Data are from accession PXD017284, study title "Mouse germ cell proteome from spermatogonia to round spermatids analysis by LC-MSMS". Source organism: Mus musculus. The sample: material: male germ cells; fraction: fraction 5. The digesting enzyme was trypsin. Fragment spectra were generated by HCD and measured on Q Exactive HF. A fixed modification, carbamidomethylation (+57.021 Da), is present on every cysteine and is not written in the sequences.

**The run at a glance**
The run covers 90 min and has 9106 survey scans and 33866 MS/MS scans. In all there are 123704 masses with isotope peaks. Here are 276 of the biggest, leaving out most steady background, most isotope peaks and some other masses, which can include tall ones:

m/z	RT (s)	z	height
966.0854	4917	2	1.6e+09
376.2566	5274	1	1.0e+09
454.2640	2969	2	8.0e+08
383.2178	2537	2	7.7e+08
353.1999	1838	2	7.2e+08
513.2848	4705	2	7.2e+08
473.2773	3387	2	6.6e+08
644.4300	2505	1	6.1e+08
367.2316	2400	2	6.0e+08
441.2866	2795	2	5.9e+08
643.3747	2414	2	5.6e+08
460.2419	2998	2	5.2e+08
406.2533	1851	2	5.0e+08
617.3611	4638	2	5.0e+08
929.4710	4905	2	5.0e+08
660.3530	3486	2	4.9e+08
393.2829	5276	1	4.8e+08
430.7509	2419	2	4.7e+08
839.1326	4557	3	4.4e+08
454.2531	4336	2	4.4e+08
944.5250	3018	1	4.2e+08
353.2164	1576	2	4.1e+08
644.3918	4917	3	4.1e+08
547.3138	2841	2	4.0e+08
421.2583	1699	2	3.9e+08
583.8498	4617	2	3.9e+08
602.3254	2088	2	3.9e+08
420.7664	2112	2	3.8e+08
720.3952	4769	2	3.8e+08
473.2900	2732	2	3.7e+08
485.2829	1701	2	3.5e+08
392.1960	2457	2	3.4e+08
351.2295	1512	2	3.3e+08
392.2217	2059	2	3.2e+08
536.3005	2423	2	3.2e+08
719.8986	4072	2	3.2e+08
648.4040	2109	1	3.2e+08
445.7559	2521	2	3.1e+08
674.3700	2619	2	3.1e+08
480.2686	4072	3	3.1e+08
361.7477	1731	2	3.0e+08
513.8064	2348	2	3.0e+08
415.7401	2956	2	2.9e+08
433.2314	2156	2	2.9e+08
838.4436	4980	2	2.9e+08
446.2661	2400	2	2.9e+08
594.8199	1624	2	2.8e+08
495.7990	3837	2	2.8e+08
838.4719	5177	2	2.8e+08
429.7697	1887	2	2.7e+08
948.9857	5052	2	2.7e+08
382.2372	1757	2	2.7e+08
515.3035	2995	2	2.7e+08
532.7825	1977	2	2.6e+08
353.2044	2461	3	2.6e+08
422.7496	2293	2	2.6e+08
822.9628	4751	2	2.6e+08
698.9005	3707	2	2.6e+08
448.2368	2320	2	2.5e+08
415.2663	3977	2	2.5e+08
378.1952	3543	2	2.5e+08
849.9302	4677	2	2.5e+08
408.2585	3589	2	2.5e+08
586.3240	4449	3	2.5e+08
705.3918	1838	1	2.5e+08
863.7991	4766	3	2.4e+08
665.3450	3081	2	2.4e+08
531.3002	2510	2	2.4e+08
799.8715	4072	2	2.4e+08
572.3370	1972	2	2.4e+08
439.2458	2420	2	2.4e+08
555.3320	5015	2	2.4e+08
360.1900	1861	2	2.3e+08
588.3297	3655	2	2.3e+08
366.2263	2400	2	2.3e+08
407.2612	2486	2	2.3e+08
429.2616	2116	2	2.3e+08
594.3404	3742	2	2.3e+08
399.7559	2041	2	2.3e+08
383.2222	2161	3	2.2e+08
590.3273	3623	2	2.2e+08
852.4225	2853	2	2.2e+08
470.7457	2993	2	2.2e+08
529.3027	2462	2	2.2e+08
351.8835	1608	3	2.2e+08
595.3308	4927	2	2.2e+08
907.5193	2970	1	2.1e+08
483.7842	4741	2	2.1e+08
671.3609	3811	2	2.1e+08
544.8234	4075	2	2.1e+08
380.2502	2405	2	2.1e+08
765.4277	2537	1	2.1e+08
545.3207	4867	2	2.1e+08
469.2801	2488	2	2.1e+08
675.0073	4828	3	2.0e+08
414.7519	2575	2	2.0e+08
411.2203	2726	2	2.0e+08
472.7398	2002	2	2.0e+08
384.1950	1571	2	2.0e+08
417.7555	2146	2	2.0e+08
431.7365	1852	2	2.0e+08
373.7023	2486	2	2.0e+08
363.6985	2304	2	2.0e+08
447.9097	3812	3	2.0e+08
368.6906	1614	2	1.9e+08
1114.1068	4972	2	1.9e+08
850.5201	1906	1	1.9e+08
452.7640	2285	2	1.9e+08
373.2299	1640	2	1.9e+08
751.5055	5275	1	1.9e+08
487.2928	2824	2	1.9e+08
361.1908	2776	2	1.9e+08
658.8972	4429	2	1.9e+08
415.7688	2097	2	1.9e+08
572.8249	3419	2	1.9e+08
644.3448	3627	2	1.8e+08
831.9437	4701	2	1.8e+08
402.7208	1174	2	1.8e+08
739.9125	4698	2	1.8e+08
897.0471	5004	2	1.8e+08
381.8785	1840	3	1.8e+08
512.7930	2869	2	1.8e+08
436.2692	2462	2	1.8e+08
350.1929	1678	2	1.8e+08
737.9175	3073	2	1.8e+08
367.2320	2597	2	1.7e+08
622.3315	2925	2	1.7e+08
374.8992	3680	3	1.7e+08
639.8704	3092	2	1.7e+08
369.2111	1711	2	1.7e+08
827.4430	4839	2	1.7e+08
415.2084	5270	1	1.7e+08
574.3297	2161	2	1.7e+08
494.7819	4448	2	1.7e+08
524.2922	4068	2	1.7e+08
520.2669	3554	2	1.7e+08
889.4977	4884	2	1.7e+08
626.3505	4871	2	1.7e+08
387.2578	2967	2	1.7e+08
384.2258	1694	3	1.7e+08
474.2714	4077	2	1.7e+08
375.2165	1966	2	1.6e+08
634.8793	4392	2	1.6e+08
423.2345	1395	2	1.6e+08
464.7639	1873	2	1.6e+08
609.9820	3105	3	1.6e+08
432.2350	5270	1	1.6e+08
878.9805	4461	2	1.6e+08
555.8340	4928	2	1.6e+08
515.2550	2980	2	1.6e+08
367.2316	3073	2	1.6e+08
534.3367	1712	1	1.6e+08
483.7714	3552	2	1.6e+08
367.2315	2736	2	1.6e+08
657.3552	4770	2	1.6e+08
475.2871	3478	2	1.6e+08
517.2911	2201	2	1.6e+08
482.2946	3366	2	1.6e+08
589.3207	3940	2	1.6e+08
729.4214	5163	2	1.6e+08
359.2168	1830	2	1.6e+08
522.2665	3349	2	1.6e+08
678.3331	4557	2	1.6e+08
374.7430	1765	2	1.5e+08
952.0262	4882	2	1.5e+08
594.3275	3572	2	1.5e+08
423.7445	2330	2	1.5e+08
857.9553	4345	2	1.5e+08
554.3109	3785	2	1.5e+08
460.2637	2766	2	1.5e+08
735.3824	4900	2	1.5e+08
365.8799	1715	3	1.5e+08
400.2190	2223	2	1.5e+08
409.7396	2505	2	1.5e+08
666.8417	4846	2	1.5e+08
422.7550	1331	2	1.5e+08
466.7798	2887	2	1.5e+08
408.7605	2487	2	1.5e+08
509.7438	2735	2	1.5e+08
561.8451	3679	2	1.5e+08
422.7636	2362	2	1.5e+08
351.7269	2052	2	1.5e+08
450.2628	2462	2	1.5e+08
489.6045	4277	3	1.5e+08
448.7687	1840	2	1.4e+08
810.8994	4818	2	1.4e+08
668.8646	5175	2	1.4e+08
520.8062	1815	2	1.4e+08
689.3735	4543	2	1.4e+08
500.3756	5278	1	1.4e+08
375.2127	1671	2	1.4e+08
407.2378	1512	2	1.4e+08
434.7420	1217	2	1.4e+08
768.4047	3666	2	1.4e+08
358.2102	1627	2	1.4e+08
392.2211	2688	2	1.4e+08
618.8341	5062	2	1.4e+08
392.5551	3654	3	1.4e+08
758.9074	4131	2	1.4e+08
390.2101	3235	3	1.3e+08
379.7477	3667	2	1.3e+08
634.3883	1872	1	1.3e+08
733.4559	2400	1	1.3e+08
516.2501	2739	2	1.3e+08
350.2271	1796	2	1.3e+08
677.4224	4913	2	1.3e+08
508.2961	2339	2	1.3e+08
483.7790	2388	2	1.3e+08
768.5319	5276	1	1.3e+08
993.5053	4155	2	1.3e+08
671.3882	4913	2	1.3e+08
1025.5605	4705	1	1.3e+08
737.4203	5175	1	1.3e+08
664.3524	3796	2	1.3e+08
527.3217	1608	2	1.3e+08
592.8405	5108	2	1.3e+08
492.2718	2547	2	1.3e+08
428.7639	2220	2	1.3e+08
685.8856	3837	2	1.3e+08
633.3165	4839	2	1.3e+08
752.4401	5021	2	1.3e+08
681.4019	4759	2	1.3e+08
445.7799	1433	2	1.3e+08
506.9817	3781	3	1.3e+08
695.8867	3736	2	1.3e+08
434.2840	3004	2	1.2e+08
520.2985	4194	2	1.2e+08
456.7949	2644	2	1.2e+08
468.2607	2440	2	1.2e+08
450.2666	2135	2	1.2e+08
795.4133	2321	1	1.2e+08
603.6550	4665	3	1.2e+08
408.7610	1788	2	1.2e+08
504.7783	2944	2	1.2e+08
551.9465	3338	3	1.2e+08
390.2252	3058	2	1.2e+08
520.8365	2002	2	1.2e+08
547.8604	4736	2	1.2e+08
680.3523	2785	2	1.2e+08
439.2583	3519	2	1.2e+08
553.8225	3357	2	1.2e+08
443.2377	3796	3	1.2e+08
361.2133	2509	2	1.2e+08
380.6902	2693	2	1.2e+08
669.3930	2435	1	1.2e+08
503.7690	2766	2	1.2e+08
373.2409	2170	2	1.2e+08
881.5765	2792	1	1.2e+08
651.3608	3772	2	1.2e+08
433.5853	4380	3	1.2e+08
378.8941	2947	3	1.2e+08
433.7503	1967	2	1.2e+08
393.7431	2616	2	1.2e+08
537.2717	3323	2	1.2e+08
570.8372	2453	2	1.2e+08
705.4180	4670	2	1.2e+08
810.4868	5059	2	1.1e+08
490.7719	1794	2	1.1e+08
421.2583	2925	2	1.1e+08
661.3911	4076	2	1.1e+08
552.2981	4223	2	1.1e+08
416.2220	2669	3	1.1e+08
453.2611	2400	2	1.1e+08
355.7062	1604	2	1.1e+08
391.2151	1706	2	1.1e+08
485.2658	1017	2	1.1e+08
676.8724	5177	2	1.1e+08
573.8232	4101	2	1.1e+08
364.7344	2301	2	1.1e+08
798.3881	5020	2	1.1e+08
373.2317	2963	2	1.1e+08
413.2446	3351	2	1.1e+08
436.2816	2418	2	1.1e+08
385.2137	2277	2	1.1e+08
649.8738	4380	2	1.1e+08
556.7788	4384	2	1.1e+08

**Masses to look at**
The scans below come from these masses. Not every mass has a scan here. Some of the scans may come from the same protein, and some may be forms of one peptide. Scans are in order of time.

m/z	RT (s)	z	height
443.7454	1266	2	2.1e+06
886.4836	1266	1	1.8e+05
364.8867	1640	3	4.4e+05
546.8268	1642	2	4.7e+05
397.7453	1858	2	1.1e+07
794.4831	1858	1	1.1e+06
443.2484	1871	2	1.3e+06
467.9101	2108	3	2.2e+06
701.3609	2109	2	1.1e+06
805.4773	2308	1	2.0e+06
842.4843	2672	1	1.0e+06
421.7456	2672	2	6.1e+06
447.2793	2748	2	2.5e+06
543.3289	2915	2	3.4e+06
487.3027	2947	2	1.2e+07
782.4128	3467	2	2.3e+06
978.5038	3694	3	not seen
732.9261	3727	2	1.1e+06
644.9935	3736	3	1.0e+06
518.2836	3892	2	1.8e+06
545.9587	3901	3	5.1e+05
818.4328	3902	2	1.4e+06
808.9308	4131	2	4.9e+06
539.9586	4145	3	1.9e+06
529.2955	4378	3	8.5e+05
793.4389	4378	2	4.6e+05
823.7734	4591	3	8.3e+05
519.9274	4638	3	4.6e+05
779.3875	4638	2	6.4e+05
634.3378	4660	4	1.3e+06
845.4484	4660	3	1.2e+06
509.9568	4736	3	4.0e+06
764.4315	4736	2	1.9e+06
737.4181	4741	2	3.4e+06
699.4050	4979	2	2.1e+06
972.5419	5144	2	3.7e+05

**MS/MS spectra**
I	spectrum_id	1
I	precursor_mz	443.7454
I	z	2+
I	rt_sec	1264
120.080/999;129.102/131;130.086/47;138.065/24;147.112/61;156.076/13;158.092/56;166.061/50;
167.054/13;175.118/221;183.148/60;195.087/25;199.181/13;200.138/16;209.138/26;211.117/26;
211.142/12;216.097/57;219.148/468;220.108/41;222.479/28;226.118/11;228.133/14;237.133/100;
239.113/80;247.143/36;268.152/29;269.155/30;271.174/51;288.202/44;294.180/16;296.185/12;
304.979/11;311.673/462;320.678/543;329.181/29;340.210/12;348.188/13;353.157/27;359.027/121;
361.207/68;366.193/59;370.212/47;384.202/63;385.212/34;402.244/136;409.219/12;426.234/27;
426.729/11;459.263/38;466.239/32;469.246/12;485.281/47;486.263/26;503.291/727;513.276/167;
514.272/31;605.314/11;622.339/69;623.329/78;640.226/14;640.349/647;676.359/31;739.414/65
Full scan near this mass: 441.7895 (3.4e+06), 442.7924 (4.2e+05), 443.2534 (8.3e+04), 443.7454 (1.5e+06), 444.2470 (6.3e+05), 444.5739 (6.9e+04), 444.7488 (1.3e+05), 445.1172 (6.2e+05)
Sequence: FVHTNLR 99%
Protein: Large ribosomal subunit protein uL4 (Rpl4, Q9D8E6)
Fragment assignments: imm(F) at 120.08 | y(1)-NH3+ at 158.09 | y(1)+ at 175.12 | NL-CO internal at 200.14 | VH-CO internal at 209.14 | HT-CO internal at 211.12 | TN internal at 216.10 | a(2)+ at 219.15 | NL internal at 228.13 | VH internal at 237.13 | HT internal at 239.11 | b(2)+ at 247.14 | y(2)-NH3+ at 271.17 | y(2)+ at 288.20 | y(5)-H2O++ at 311.67 | y(5)++ at 320.68 | TNL internal at 329.18 | HTN internal at 353.16 | y(6)-H2O++ at 361.21 | b(3)-H2O+ at 366.19 | y(6)++ at 370.21 | b(3)+ at 384.20 | y(3)+ at 402.24 | HTNL internal at 466.24 | y(4)-H2O+ at 485.28 | y(4)-NH3+ at 486.26 | y(4)+ at 503.29 | y(5)-H2O+ at 622.34 | y(5)-NH3+ at 623.33 | y(5)+ at 640.35 | y(6)+ at 739.41

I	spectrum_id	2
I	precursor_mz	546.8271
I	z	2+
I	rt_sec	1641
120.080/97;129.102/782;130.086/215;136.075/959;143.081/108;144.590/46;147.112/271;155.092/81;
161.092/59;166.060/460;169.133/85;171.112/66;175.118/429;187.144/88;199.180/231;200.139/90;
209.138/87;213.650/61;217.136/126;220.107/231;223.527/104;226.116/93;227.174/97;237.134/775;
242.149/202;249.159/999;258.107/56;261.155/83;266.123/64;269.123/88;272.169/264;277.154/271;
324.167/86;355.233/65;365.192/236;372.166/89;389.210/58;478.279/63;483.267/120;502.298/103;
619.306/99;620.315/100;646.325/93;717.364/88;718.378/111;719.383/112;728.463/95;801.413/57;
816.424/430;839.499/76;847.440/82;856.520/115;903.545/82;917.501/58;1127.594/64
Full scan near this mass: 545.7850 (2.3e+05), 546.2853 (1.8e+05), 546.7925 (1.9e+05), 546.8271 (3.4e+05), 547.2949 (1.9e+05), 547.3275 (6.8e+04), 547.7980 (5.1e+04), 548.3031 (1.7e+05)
Sequence: VHQLLLQNK 99%
Protein: Carboxyl-terminal PDZ ligand of neuronal nitric oxide synthase protein (Nos1ap, Q9D3A8)
Fragment assignments: y(1)-H2O+ at 129.10 | y(1)-NH3+ at 130.09 | y(1)+ at 147.11 | a(2)+ at 209.14 | b(2)+ at 237.13 | y(2)+ at 261.16 | QLL internal at 355.23 | b(3)+ at 365.19 | y(3)+ at 389.21 | b(4)+ at 478.28 | y(4)+ at 502.30 | y(6)+ at 728.46 | y(7)-NH3+ at 839.50 | y(7)+ at 856.52

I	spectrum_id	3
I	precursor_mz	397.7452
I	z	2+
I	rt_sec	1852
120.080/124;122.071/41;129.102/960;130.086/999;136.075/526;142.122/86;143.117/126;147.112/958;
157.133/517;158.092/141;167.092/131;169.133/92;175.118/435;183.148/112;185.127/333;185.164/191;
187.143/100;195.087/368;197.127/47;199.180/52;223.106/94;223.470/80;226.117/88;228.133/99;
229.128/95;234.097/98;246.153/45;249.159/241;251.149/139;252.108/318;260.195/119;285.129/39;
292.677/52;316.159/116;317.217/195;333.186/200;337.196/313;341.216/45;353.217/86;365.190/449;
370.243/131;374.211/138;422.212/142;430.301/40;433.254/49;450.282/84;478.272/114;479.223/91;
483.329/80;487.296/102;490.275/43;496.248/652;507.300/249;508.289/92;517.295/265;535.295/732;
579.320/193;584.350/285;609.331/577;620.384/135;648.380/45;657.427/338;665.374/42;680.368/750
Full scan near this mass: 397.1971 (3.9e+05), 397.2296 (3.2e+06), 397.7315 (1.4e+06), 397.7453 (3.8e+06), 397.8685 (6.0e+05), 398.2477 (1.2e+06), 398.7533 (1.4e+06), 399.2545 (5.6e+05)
Sequence: HGGLLGIK 99%
Protein: B-TFIID TATA-box binding protein associated factor 1 (Btaf1, E9QAE3)
Fragment assignments: y(1)-H2O+ at 129.10 | y(1)-NH3+ at 130.09 | y(1)+ at 147.11 | a(2)+ at 167.09 | b(2)+ at 195.09 | GGL internal at 228.13 | b(3)-H2O+ at 234.10 | b(3)+ at 252.11 | y(2)+ at 260.20 | y(3)+ at 317.22 | a(4)+ at 337.20 | GGLL internal at 341.22 | b(4)+ at 365.19 | y(4)+ at 430.30 | a(5)+ at 450.28 | b(5)+ at 478.27 | a(6)+ at 507.30 | b(6)+ at 535.30 | a(7)+ at 620.38 | b(7)+ at 648.38 | y(7)+ at 657.43

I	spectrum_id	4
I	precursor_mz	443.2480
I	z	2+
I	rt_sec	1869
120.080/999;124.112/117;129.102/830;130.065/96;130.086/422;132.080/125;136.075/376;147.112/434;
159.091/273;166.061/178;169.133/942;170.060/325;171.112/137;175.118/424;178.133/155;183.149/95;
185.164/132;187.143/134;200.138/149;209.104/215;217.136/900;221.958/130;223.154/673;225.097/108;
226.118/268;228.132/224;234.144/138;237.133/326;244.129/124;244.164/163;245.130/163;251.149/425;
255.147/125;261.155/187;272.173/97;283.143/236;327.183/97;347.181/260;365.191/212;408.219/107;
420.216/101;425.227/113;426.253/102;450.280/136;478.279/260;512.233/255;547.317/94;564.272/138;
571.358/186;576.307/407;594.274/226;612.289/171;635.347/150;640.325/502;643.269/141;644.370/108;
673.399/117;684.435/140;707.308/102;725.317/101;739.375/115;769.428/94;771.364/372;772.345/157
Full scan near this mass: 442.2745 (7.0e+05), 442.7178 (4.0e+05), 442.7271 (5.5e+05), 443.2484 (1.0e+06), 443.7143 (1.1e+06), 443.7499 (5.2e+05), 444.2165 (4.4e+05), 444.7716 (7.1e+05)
Sequence: HINIFNK 99%
Protein: Sentrin-specific protease 7 (Senp7, Q8BUH8)
Fragment assignments: imm(F) at 120.08 | y(1)-H2O+ at 129.10 | y(1)-NH3+ at 130.09 | y(1)+ at 147.11 | a(2)+ at 223.15 | y(2)-NH3+ at 244.13 | b(2)+ at 251.15 | y(2)+ at 261.16 | b(3)-H2O+ at 347.18 | b(3)+ at 365.19 | y(3)+ at 408.22 | a(4)+ at 450.28 | b(4)+ at 478.28 | y(5)+ at 635.35 | b(6)+ at 739.38

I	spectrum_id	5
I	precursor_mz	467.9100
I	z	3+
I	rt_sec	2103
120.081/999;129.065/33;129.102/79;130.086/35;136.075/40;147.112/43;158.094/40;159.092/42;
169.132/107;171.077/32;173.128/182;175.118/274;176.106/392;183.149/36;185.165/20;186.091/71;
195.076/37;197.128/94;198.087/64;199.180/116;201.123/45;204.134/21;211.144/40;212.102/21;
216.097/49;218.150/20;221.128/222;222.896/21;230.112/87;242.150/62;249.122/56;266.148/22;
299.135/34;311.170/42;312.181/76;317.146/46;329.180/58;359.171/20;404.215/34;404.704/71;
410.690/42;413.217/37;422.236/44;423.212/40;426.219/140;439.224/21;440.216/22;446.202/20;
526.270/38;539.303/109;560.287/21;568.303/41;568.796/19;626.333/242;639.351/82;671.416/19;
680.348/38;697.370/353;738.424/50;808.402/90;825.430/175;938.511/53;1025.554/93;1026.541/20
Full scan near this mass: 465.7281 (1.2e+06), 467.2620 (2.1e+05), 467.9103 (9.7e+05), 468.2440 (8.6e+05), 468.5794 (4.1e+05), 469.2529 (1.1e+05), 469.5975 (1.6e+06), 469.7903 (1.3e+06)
Sequence: FTQSLQASLNHR 99%
Protein: Separin (Espl1, P60330)
Fragment assignments: imm(F) at 120.08 | y(1)-NH3+ at 158.09 | SL-CO internal at 173.13 | y(1)+ at 175.12 | QS-H2O internal at 198.09 | SL internal at 201.12 | TQ-H2O internal at 212.10 | QS internal at 216.10 | a(2)+ at 221.13 | TQ internal at 230.11 | LQ internal at 242.15 | b(2)+ at 249.12 | TQS-H2O internal at 299.14 | QSL-H2O internal at 311.17 | TQS internal at 317.15 | QSL internal at 329.18 | b(3)-H2O+ at 359.17 | y(7)-H2O++ at 404.22 | y(7)-NH3++ at 404.70 | y(7)++ at 413.22 | y(3)+ at 426.22 | b(4)-H2O+ at 446.20 | y(4)+ at 539.30 | y(10)-H2O++ at 568.30 | y(10)-NH3++ at 568.80 | y(5)+ at 626.33 | y(6)-NH3+ at 680.35 | y(6)+ at 697.37 | y(7)-NH3+ at 808.40 | y(7)+ at 825.43 | y(8)+ at 938.51

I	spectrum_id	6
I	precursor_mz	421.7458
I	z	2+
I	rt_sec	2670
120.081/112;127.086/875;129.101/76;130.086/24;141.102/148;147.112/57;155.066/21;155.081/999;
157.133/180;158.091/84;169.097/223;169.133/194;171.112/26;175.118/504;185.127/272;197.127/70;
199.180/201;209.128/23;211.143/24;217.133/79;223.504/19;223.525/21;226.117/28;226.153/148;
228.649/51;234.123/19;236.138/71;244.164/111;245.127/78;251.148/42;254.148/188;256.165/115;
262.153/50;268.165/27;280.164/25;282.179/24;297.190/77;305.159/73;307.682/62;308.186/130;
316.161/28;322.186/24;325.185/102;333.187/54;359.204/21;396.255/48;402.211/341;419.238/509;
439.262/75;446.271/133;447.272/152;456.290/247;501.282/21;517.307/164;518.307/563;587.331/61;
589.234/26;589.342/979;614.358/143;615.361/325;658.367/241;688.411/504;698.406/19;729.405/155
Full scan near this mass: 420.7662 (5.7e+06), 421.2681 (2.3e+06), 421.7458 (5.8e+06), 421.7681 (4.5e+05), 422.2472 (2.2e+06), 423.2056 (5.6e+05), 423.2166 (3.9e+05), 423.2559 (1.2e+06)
Sequence: GPVAVPFR 99%
Protein: Zinc finger protein 217 (Zfp217, Q3U0X6)
Fragment assignments: imm(F) at 120.08 | a(2)+ at 127.09 | b(2)+ at 155.08 | y(1)-NH3+ at 158.09 | PV-CO internal at 169.13 | VA internal at 171.11 | y(1)+ at 175.12 | PV internal at 197.13 | PF-CO internal at 217.13 | a(3)+ at 226.15 | b(3)-H2O+ at 236.14 | PF internal at 245.13 | b(3)+ at 254.15 | PVA internal at 268.17 | a(4)+ at 297.19 | y(2)-NH3+ at 305.16 | y(2)+ at 322.19 | b(4)+ at 325.19 | y(3)-NH3+ at 402.21 | y(3)+ at 419.24 | y(4)-NH3+ at 501.28 | y(4)+ at 518.31 | y(5)+ at 589.34 | y(6)+ at 688.41

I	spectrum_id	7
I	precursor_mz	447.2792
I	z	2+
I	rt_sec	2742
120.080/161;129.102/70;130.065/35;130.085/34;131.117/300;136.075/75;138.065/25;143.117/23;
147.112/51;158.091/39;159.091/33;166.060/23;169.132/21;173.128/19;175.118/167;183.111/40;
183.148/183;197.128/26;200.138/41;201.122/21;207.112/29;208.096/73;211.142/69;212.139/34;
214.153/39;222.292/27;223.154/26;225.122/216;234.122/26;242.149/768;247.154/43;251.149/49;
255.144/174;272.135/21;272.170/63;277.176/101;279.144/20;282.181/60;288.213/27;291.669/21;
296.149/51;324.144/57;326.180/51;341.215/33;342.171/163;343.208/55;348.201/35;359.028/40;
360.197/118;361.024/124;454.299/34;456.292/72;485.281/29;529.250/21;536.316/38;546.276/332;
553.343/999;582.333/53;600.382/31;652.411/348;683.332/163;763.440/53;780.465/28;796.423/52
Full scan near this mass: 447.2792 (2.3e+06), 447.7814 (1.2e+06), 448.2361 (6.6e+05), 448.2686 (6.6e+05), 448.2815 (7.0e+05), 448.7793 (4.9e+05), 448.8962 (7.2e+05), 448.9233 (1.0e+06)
Sequence: LQVPLAPR 99%
Protein: Separin (Espl1, P60330)
Fragment assignments: y(1)-NH3+ at 158.09 | VP-CO internal at 169.13 | y(1)+ at 175.12 | PL-CO internal at 183.15 | VP internal at 197.13 | PL internal at 211.14 | a(2)+ at 214.15 | b(2)-NH3+ at 225.12 | b(2)+ at 242.15 | y(2)-NH3+ at 255.14 | y(2)+ at 272.17 | y(5)++ at 277.18 | PLA internal at 282.18 | y(3)-NH3+ at 326.18 | b(3)+ at 341.22 | y(3)+ at 343.21 | y(4)+ at 456.29 | y(5)-NH3+ at 536.32 | y(5)+ at 553.34 | y(6)+ at 652.41 | y(7)-NH3+ at 763.44 | y(7)+ at 780.47

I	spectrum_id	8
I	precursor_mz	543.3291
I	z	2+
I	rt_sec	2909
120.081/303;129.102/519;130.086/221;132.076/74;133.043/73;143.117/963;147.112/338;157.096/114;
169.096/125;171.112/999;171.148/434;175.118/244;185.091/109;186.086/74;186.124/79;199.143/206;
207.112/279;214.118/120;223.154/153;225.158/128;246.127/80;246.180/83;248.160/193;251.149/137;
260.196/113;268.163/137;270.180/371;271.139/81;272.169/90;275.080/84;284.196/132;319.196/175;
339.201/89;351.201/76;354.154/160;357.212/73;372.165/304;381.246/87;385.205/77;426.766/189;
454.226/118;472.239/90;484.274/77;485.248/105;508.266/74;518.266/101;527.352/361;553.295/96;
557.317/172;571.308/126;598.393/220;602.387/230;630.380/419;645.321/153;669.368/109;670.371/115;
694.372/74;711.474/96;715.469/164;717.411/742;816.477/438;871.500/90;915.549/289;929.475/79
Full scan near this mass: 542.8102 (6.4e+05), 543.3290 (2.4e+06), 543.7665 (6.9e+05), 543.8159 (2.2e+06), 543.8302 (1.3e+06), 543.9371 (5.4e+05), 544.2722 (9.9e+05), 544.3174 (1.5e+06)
Sequence: AVVVSPSSLVK 99%
Protein: DNA repair and recombination protein RAD54-like (Rad54l, P70270)
Fragment assignments: y(1)-H2O+ at 129.10 | y(1)-NH3+ at 130.09 | a(2)+ at 143.12 | y(1)+ at 147.11 | b(2)+ at 171.11 | y(2)+ at 246.18 | b(3)+ at 270.18 | PSSL internal at 385.21 | PSSLV internal at 484.27 | y(6)+ at 630.38 | y(7)+ at 717.41 | y(8)+ at 816.48 | y(9)+ at 915.55
Another precursor seems to contribute: SFHILAVATK, charge 2, m/z 543.82; its peaks: y(2)+ at 248.16 | y(3)+ at 319.20 | b(3)+ at 372.17 | b(4)+ at 485.25 | y(6)+ at 602.39 | b(6)+ at 669.37 | y(7)+ at 715.47

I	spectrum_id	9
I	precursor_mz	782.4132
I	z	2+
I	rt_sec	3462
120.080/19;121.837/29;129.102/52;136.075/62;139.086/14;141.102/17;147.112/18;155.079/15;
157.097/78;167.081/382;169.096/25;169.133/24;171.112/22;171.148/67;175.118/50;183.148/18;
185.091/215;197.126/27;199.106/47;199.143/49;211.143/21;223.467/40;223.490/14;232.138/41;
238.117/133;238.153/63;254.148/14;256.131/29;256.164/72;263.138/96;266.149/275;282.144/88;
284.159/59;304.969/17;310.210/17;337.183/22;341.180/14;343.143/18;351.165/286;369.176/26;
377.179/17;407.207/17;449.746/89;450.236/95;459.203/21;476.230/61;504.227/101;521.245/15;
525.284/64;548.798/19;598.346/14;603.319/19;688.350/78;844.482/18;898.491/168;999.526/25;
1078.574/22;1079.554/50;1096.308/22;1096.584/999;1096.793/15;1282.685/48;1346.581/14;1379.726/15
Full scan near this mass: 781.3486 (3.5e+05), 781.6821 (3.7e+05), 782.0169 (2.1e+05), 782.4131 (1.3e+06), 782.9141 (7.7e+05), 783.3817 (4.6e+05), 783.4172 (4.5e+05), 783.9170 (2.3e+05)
Sequence: (ac)-AAPSVPTPLYGHVGR 99%
Protein: Methyltransferase HEMK2 (Hemk2, Q6SKR2)
Fragment assignments: imm(Y) at 136.08 | AP-CO internal at 141.10 | a(2)+ at 157.10 | b(2)-H2O+ at 167.08 | AP internal at 169.10 | VP-CO internal at 169.13 | PT-CO internal at 171.11 | y(1)+ at 175.12 | PL-CO internal at 183.15 | b(2)+ at 185.09 | VP internal at 197.13 | PT internal at 199.11 | PL internal at 211.14 | y(2)+ at 232.14 | a(3)+ at 254.15 | PSV-H2O internal at 266.15 | b(3)+ at 282.14 | PSV internal at 284.16 | a(4)+ at 341.18 | b(4)-H2O+ at 351.17 | b(4)+ at 369.18 | y(8)++ at 449.75 | b(5)-H2O+ at 450.24 | y(5)+ at 525.28 | y(10)++ at 548.80 | y(6)+ at 688.35 | y(8)+ at 898.49 | y(9)+ at 999.53 | y(10)-NH3+ at 1079.55 | b(11)+ at 1096.58 | y(12)+ at 1282.69 | y(13)+ at 1379.73

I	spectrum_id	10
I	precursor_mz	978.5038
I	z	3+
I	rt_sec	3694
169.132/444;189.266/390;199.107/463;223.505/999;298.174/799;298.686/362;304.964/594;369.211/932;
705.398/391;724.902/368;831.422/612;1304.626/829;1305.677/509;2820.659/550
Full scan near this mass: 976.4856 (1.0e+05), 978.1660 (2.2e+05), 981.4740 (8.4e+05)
Sequence: TPVAPGPPSHFSPNKLPTFGAPGQSLDSK at M+2 60%; alternatively anything else 40%
Protein: E3 ubiquitin/ISG15 ligase TRIM25 (Trim25, Q61510), if the peptide is right
Fragment assignments: b(2)+ at 199.11 | b(3)+ at 298.17 | b(4)+ at 369.21 | y(8)+ at 831.42 | y(13)+ at 1304.63

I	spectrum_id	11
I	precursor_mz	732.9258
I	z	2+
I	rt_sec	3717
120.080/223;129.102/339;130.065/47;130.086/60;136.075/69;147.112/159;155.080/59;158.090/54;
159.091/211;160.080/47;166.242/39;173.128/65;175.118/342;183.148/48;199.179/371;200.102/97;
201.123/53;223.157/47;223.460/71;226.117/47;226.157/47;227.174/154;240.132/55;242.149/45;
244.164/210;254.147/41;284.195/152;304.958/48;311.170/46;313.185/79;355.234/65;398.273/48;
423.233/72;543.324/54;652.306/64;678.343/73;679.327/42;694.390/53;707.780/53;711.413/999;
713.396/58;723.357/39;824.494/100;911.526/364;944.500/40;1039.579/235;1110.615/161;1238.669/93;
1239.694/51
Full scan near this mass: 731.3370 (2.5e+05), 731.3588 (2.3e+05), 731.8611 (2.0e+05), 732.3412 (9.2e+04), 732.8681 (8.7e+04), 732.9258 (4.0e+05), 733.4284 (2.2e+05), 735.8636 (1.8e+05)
Sequence: LLGAAQSLPAPLASR 99%
Protein: Homeobox protein ARX (Arx, O35085)
Fragment assignments: y(1)-NH3+ at 158.09 | SL-CO internal at 173.13 | y(1)+ at 175.12 | a(2)+ at 199.18 | AQ internal at 200.10 | SL internal at 201.12 | b(2)+ at 227.17 | LGA internal at 242.15 | b(3)+ at 284.20 | LGAA internal at 313.19 | b(4)+ at 355.23 | y(5)+ at 543.32 | y(7)-NH3+ at 694.39 | y(7)+ at 711.41 | y(8)+ at 824.49 | y(9)+ at 911.53 | y(10)+ at 1039.58 | y(11)+ at 1110.62 | y(13)+ at 1238.67

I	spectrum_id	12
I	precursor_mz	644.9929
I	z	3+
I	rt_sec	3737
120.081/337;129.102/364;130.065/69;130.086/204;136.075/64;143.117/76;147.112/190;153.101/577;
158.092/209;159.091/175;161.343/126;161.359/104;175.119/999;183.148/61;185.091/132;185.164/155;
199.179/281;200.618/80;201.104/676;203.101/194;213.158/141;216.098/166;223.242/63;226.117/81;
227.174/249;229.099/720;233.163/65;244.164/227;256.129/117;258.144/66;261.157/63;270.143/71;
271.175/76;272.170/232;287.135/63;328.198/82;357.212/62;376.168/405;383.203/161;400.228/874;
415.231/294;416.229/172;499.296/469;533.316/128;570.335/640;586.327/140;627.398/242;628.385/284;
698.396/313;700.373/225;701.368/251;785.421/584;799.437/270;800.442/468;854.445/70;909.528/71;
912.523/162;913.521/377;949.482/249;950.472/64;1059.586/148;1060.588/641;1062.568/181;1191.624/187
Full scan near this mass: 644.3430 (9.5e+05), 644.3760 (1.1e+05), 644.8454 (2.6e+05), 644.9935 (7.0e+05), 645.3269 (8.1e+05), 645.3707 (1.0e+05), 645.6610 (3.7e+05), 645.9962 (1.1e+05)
Sequence: TTAQTWASSTLSQAVPQR 90%
Protein: SURP and G-patch domain-containing protein 2 (Sugp2, Q8CH09)
Fragment assignments: y(1)-NH3+ at 158.09 | imm(W) at 159.09 | y(1)+ at 175.12 | b(2)-H2O+ at 185.09 | y(3)++ at 200.62 | b(2)+ at 203.10 | b(3)-H2O+ at 256.13 | SQA internal at 287.14 | y(3)-NH3+ at 383.20 | y(3)+ at 400.23 | y(4)+ at 499.30 | y(5)+ at 570.34 | y(6)+ at 698.40 | y(7)+ at 785.42

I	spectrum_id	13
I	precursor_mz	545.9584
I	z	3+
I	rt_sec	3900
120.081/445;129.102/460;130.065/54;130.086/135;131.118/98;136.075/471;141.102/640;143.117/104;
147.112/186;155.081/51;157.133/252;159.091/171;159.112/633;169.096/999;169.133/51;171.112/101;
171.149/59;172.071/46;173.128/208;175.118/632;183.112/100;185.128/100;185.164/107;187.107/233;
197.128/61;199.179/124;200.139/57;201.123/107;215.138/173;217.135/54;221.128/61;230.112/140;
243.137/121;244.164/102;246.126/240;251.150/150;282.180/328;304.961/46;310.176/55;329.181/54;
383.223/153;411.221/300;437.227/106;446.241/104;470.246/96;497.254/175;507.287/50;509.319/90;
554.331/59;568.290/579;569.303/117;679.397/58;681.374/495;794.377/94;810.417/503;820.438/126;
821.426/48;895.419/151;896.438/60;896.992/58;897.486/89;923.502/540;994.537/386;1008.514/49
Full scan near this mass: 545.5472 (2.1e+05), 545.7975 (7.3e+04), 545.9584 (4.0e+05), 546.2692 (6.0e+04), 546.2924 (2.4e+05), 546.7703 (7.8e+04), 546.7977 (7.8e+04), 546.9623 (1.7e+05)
Sequence: SVLTQVLTNQQNYK 90%
Protein: E3 ubiquitin-protein ligase UBR3 (Ubr3, Q5U430)
Fragment assignments: y(1)-H2O+ at 129.10 | y(1)-NH3+ at 130.09 | imm(Y) at 136.08 | y(1)+ at 147.11 | a(2)+ at 159.11 | b(2)-H2O+ at 169.10 | b(2)+ at 187.11 | b(3)-H2O+ at 282.18 | y(2)+ at 310.18 | TQV internal at 329.18 | b(4)-H2O+ at 383.22 | y(6)+ at 794.38 | y(7)+ at 895.42 | y(8)+ at 1008.51

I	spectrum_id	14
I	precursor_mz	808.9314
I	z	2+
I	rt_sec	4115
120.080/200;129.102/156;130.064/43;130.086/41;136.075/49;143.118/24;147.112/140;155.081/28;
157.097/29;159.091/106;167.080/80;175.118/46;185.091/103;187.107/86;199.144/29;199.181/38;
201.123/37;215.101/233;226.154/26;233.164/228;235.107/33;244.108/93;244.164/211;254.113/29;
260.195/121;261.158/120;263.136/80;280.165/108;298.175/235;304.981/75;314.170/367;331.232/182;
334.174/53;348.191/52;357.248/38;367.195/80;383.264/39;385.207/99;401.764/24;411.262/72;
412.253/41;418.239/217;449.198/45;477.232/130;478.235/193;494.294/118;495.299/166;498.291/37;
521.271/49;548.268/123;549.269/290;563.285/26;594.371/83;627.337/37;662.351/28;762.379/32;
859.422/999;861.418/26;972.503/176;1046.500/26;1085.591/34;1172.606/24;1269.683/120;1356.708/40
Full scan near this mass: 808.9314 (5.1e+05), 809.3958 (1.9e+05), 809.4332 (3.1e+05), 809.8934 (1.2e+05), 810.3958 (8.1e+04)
Sequence: FLSPSLLPGTADGVSR 99%
Protein: Meiosis 1 arrest protein (M1ap, Q9Z0E1)
Fragment assignments: imm(F) at 120.08 | y(1)+ at 175.12 | a(2)+ at 233.16 | b(2)+ at 261.16 | LSP-H2O internal at 280.17 | LSP internal at 298.18 | b(3)+ at 348.19 | LSPS internal at 385.21 | PSLL internal at 411.26 | y(4)+ at 418.24 | y(8)+ at 762.38 | y(9)+ at 859.42 | y(10)+ at 972.50 | y(11)+ at 1085.59 | y(12)+ at 1172.61 | y(13)+ at 1269.68 | y(14)+ at 1356.71

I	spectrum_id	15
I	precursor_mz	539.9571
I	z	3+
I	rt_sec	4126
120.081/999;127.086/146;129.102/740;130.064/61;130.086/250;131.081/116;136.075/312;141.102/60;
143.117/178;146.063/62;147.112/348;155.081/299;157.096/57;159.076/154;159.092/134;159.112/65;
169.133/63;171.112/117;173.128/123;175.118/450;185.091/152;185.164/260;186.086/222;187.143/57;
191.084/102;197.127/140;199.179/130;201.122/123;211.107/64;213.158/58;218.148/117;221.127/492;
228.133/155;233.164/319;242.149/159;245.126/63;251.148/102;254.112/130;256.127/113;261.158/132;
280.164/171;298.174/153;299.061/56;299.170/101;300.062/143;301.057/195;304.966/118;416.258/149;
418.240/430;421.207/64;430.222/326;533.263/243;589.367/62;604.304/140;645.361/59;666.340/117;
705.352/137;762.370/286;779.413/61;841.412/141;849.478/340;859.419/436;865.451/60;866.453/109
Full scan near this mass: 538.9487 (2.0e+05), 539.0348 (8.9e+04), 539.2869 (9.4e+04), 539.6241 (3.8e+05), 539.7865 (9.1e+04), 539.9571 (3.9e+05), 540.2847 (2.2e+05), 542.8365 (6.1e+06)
Sequence: FLSPSLLPGTADGVSR at M+1 99%
Protein: Meiosis 1 arrest protein (M1ap, Q9Z0E1)
Fragment assignments: imm(F) at 120.08 | y(1)+ at 175.12 | a(2)+ at 233.16 | y(2)-NH3+ at 245.13 | PGT internal at 256.13 | b(2)+ at 261.16 | LSP-H2O internal at 280.16 | LSP internal at 298.17 | y(4)+ at 418.24 | y(9)-H2O++ at 421.21 | y(9)++ at 430.22 | y(5)+ at 533.26 | y(6)+ at 604.30 | b(6)+ at 645.36 | y(7)+ at 705.35 | y(8)+ at 762.37 | y(9)-H2O+ at 841.41 | y(9)+ at 859.42

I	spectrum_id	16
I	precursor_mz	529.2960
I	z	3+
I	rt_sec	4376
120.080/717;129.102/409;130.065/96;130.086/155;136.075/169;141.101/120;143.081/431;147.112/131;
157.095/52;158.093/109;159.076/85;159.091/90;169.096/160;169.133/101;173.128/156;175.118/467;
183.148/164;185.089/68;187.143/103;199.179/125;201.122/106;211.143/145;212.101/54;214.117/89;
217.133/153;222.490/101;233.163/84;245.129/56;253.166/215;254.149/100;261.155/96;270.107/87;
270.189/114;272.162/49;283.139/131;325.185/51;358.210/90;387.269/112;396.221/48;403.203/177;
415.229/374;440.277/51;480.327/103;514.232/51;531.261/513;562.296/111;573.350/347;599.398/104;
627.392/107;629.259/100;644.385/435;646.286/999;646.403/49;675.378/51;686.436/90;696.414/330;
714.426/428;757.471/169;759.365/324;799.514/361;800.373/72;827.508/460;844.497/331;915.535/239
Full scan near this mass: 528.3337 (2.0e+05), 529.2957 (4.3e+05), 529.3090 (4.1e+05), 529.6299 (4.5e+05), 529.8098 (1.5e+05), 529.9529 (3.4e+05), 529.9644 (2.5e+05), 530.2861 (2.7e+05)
Sequence: LRPLFSLLN(deam)QNNR 99%
Protein: 26S proteasome non-ATPase regulatory subunit 5 (Psmd5, Q8BJY1)
Fragment assignments: imm(F) at 120.08 | y(1)-NH3+ at 158.09 | SL-CO internal at 173.13 | y(1)+ at 175.12 | PL-CO internal at 183.15 | SL internal at 201.12 | PL internal at 211.14 | b(2)-NH3+ at 253.17 | b(2)+ at 270.19 | PLF internal at 358.21 | y(3)+ at 403.20 | b(4)+ at 480.33 | y(4)-NH3+ at 514.23 | y(4)+ at 531.26 | a(5)+ at 599.40 | b(5)+ at 627.39 | y(5)-NH3+ at 629.26 | y(5)+ at 646.29 | a(6)+ at 686.44 | b(6)-H2O+ at 696.41 | b(6)+ at 714.43 | y(6)+ at 759.37 | a(7)+ at 799.51 | b(7)+ at 827.51

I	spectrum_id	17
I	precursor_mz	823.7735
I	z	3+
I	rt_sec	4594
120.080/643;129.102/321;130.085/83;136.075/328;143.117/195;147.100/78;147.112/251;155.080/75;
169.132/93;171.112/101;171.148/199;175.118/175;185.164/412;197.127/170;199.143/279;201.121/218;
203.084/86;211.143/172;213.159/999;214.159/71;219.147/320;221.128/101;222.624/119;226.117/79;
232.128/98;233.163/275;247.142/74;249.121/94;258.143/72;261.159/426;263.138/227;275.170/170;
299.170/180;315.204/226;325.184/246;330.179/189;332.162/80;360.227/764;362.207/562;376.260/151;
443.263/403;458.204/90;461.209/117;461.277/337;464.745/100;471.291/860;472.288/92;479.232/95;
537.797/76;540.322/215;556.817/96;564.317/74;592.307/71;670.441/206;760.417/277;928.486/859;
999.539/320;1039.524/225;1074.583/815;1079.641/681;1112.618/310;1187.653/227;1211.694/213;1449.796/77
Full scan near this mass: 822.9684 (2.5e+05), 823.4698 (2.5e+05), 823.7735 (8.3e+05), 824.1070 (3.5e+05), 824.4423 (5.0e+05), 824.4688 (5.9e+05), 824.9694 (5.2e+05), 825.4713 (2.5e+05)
Sequence: KQALQSLTELVMAQPTCVPVQK 90%
Protein: Condensin-2 complex subunit D3 (Ncapd3, Q6ZQK0)
Fragment assignments: b(2)-H2O++ at 120.08 | y(1)-H2O+ at 129.10 | y(1)-NH3+ at 130.09 | y(1)+ at 147.11 | y(2)-NH3+ at 258.14 | y(2)+ at 275.17 | PVQ internal at 325.18 | PTCV internal at 458.20 | y(8)++ at 464.75 | y(4)+ at 471.29 | b(10)++ at 556.82 | y(8)+ at 928.49 | b(9)+ at 999.54 | y(9)-NH3+ at 1039.52 | b(10)+ at 1112.62 | b(11)+ at 1211.69

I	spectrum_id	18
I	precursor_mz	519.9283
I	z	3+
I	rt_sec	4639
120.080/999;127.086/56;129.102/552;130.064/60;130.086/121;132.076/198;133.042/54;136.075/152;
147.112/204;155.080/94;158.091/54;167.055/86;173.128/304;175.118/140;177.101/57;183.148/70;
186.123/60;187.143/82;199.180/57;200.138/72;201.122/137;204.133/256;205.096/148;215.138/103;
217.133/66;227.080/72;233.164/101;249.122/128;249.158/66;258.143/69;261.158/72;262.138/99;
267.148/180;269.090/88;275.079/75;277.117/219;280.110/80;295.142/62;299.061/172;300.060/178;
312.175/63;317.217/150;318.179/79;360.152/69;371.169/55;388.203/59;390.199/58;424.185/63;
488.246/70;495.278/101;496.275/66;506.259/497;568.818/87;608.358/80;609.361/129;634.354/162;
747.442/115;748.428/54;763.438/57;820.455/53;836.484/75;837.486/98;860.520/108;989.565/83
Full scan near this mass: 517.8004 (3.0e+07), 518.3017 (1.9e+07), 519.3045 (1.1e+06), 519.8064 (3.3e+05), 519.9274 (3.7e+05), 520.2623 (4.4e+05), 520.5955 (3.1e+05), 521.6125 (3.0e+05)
Sequence: NCFFEIIKPFDK 99%
Protein: SURP and G-patch domain-containing protein 2 (Sugp2, Q8CH09)
Fragment assignments: imm(F) at 120.08 | y(1)-H2O+ at 129.10 | y(1)-NH3+ at 130.09 | imm(C(cam)) at 133.04 | y(1)+ at 147.11 | y(2)+ at 262.14 | b(2)+ at 275.08 | PFD internal at 360.15 | FEI internal at 390.20 | FFE internal at 424.19 | y(4)-H2O+ at 488.25 | y(4)+ at 506.26 | y(9)++ at 568.82 | y(5)+ at 634.35 | y(6)+ at 747.44 | y(7)+ at 860.52 | y(8)+ at 989.57

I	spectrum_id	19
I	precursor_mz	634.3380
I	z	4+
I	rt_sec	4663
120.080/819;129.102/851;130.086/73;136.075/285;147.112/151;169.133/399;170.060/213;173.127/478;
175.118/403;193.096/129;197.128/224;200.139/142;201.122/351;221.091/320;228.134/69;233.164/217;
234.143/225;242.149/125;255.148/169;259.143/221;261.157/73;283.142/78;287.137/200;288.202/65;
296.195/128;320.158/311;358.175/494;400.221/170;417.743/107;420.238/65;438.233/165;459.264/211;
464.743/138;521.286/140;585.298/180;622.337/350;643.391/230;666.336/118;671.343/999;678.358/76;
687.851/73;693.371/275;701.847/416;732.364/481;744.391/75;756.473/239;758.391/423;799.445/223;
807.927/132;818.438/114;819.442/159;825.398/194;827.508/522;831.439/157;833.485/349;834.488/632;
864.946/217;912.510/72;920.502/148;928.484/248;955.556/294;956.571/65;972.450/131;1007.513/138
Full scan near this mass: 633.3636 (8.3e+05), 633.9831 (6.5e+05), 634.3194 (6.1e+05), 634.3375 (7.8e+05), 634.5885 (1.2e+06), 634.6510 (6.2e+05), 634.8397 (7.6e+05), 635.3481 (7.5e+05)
Sequence: KGVTEDDGRPIYALVNLATTSVSK 99%
Protein: Non-structural maintenance of chromosomes element 1 homolog (Nsmce1, Q9D720)
Fragment assignments: y(1)-H2O+ at 129.10 | y(1)-NH3+ at 130.09 | imm(Y) at 136.08 | y(1)+ at 147.11 | y(2)+ at 234.14 | b(9)+++ at 320.16 | y(4)+ at 420.24 | y(5)+ at 521.29 | y(6)+ at 622.34 | b(12)++ at 666.34 | y(7)+ at 693.37 | b(13)++ at 701.85 | b(14)++ at 758.39 | b(15)++ at 807.93 | b(16)++ at 864.95 | y(9)+ at 920.50

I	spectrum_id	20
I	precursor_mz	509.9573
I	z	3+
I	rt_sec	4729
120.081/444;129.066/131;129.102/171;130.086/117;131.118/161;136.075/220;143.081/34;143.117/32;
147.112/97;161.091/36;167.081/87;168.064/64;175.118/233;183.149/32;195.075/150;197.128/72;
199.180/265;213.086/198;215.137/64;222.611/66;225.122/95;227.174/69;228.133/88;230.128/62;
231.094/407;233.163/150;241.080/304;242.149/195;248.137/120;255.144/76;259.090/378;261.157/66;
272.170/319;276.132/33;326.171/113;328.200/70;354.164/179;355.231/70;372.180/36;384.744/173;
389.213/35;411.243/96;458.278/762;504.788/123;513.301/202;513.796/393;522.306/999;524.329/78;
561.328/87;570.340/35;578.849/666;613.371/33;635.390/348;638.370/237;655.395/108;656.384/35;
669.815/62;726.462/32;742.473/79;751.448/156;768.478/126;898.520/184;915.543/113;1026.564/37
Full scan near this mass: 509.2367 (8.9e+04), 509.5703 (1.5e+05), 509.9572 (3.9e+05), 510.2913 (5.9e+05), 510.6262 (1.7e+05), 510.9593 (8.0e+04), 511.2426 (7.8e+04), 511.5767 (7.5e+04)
Sequence: EELLQFLNLRPR 99%
Protein: Zinc finger protein 217 (Zfp217, Q3U0X6)
Fragment assignments: imm(F) at 120.08 | y(1)+ at 175.12 | LL-CO internal at 199.18 | LL internal at 227.17 | LN internal at 228.13 | a(2)+ at 231.09 | FL-CO internal at 233.16 | b(2)-H2O+ at 241.08 | LQ internal at 242.15 | QF-CO internal at 248.14 | y(2)-NH3+ at 255.14 | b(2)+ at 259.09 | FL internal at 261.16 | y(2)+ at 272.17 | QF internal at 276.13 | y(5)++ at 328.20 | b(3)-H2O+ at 354.16 | LLQ internal at 355.23 | b(3)+ at 372.18 | y(6)++ at 384.74 | LQF internal at 389.21 | y(3)-NH3+ at 411.24 | y(7)++ at 458.28 | y(8)-NH3++ at 513.80 | y(8)++ at 522.31 | y(4)-NH3+ at 524.33 | y(9)-NH3++ at 570.34 | y(9)++ at 578.85 | y(10)++ at 635.39 | y(5)-NH3+ at 638.37 | y(5)+ at 655.40 | y(6)-NH3+ at 751.45 | y(6)+ at 768.48 | y(7)-NH3+ at 898.52 | y(7)+ at 915.54

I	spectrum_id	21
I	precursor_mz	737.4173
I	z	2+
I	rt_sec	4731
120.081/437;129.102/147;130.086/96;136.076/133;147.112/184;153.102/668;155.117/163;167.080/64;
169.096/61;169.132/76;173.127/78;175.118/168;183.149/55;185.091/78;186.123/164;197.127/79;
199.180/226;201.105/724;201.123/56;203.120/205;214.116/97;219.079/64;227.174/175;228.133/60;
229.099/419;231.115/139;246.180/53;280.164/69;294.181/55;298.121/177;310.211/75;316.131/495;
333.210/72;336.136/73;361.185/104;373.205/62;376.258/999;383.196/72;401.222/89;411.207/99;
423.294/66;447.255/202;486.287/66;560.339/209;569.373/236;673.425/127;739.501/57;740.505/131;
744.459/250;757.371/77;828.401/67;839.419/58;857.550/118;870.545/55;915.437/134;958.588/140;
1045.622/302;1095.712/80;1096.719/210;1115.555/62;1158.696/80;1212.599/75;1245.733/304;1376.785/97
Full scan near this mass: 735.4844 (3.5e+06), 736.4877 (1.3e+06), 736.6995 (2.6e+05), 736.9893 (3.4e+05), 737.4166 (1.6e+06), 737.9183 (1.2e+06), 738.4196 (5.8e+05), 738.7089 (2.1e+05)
Sequence: PMSLSTIAILNSVK 99%
Protein: Condensin-2 complex subunit D3 (Ncapd3, Q6ZQK0)
Fragment assignments: y(1)-H2O+ at 129.10 | y(1)-NH3+ at 130.09 | y(1)+ at 147.11 | a(2)+ at 201.11 | b(2)+ at 229.10 | y(2)+ at 246.18 | b(3)-H2O+ at 298.12 | b(3)+ at 316.13 | y(3)+ at 333.21 | STIA internal at 373.21 | b(4)-H2O+ at 411.21 | y(4)+ at 447.26 | y(5)+ at 560.34 | y(6)+ at 673.43 | y(7)+ at 744.46 | y(8)+ at 857.55 | y(9)+ at 958.59 | y(10)+ at 1045.62 | y(11)+ at 1158.70 | y(12)+ at 1245.73 | y(13)+ at 1376.79

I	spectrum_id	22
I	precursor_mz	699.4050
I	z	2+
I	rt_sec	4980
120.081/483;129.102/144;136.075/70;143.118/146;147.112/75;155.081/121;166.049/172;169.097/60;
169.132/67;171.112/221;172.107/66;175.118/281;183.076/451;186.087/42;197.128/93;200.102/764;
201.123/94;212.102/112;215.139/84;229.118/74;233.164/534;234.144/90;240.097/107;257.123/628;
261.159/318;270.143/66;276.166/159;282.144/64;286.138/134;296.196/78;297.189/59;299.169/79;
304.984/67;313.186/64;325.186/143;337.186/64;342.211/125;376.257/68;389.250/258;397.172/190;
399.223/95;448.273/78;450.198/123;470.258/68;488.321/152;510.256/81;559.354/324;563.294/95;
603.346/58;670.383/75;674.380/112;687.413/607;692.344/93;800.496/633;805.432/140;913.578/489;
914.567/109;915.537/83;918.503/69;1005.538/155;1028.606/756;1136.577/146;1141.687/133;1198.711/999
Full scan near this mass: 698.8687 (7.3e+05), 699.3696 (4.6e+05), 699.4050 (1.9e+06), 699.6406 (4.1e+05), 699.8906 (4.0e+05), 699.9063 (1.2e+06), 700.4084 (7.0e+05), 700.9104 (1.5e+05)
Sequence: AQGLDLLQAVLTR 99%
Protein: Separin (Espl1, P60330)
Fragment assignments: GL-CO internal at 143.12 | GL internal at 171.11 | a(2)+ at 172.11 | y(1)+ at 175.12 | b(2)-NH3+ at 183.08 | QG internal at 186.09 | LT-H2O internal at 197.13 | b(2)+ at 200.10 | LD-CO internal at 201.12 | LT internal at 215.14 | LD internal at 229.12 | b(3)-NH3+ at 240.10 | b(3)+ at 257.12 | y(2)+ at 276.17 | GLD internal at 286.14 | QGL internal at 299.17 | LQA internal at 313.19 | y(3)+ at 389.25 | GLDL internal at 399.22 | DLLQ internal at 470.26 | y(4)+ at 488.32 | y(5)+ at 559.35 | y(6)-NH3+ at 670.38 | y(6)+ at 687.41 | y(7)+ at 800.50 | y(8)+ at 913.58 | y(9)+ at 1028.61 | y(10)+ at 1141.69 | y(11)+ at 1198.71

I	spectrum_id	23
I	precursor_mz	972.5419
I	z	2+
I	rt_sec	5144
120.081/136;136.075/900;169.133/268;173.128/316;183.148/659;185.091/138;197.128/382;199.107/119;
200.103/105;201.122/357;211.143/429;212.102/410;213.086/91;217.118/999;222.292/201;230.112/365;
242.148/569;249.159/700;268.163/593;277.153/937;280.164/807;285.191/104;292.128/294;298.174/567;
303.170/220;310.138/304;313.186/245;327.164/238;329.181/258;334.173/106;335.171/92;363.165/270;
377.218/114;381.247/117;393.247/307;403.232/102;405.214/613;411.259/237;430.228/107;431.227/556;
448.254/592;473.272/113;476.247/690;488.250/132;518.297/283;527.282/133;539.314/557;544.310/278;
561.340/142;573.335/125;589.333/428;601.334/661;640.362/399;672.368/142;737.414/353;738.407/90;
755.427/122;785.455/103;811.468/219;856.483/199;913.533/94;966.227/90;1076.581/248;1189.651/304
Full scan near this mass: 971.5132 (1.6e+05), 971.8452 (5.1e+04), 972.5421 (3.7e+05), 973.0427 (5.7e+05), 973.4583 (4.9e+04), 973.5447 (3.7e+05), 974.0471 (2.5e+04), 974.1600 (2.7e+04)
Sequence: YLIGAAPVAYGLPISLQTP 90%
Protein: Separin (Espl1, P60330)
Fragment assignments: imm(Y) at 136.08 | y(2)-H2O+ at 199.11 | GAA internal at 200.10 | y(2)+ at 217.12 | IGA internal at 242.15 | a(2)+ at 249.16 | APV internal at 268.16 | b(2)+ at 277.15 | PIS-H2O internal at 280.16 | AYG internal at 292.13 | PIS internal at 298.17 | IGAA internal at 313.19 | y(3)-H2O+ at 327.16 | SLQ internal at 329.18 | VAY internal at 334.17 | GLPI internal at 381.25 | AYGL internal at 405.21 | LPIS internal at 411.26 | SLQT internal at 430.23 | PVAY internal at 431.23 | PVAYG internal at 488.25 | b(5)+ at 518.30 | y(5)-H2O+ at 527.28 | PISLQ internal at 539.31 | a(6)+ at 561.34 | b(6)+ at 589.33 | PVAYGL internal at 601.33 | y(6)-H2O+ at 640.36 | y(7)-H2O+ at 737.41 | y(7)-NH3+ at 738.41 | y(7)+ at 755.43 | b(8)+ at 785.46 | b(9)+ at 856.48 | b(11)+ at 1076.58 | b(12)+ at 1189.65

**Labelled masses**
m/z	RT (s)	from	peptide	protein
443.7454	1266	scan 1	FVHTNLR	Rpl4
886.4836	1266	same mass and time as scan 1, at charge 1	FVHTNLR	Rpl4
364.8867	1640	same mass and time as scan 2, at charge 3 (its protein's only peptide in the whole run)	VHQLLLQNK	Nos1ap (rests on one peptide)
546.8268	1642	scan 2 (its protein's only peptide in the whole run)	VHQLLLQNK	Nos1ap (rests on one peptide)
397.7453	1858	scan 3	HGGLLGIK	Btaf1
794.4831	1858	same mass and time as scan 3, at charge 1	HGGLLGIK	Btaf1
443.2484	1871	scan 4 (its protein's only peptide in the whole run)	HINIFNK	Senp7 (rests on one peptide)
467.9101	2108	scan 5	FTQSLQASLNHR	Espl1
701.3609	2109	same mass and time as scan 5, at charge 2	FTQSLQASLNHR	Espl1
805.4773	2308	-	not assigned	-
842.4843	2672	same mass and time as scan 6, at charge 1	GPVAVPFR	Zfp217
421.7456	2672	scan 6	GPVAVPFR	Zfp217
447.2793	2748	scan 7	LQVPLAPR	Espl1
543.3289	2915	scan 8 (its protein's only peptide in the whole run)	AVVVSPSSLVK	Rad54l (rests on one peptide)
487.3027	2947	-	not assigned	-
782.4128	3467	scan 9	(ac)-AAPSVPTPLYGHVGR	Hemk2
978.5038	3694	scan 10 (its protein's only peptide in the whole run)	TPVAPGPPSHFSPNKLPTFGAPGQSLDSK at M+2 (uncertain)	Trim25, if the peptide is right (rests on one peptide)
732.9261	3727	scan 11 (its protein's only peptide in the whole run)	LLGAAQSLPAPLASR	Arx (rests on one peptide)
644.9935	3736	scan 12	TTAQTWASSTLSQAVPQR	Sugp2
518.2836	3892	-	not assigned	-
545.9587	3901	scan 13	SVLTQVLTNQQNYK	Ubr3
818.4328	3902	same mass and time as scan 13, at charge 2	SVLTQVLTNQQNYK	Ubr3
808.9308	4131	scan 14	FLSPSLLPGTADGVSR	M1ap
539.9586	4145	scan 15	FLSPSLLPGTADGVSR at M+1	M1ap
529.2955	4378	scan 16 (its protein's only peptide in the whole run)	LRPLFSLLN(deam)QNNR	Psmd5 (rests on one peptide)
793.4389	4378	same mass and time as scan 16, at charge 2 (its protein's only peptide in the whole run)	LRPLFSLLN(deam)QNNR	Psmd5 (rests on one peptide)
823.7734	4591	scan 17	KQALQSLTELVMAQPTCVPVQK	Ncapd3
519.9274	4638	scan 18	NCFFEIIKPFDK	Sugp2
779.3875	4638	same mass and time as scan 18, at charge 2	NCFFEIIKPFDK	Sugp2
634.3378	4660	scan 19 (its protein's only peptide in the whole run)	KGVTEDDGRPIYALVNLATTSVSK	Nsmce1 (rests on one peptide)
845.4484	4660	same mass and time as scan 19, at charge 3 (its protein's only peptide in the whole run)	KGVTEDDGRPIYALVNLATTSVSK	Nsmce1 (rests on one peptide)
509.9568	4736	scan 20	EELLQFLNLRPR	Zfp217
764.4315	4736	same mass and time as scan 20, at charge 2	EELLQFLNLRPR	Zfp217
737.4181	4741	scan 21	PMSLSTIAILNSVK	Ncapd3
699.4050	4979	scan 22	AQGLDLLQAVLTR	Espl1
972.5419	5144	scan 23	YLIGAAPVAYGLPISLQTP	Espl1

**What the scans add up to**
- Scans 5, 7, 22 and 23: 4 peptides of Separin (Espl1, P60330). These scans cover residues 1173-1185, 1193-1204, 1370-1377 and 2100-2118 of its 2118 residues.
- Scans 6 and 20: 2 peptides of Zinc finger protein 217 (Zfp217, Q3U0X6). These scans cover residues 34-41 and 255-266 of its 1041 residues.
- Scans 12 and 18: 2 peptides of SURP and G-patch domain-containing protein 2 (Sugp2, Q8CH09). These scans cover residues 406-417 and 547-564 of its 1067 residues.
- Scans 17 and 21: 2 peptides of Condensin-2 complex subunit D3 (Ncapd3, Q6ZQK0). These scans cover residues 592-613 and 1357-1370 of its 1506 residues.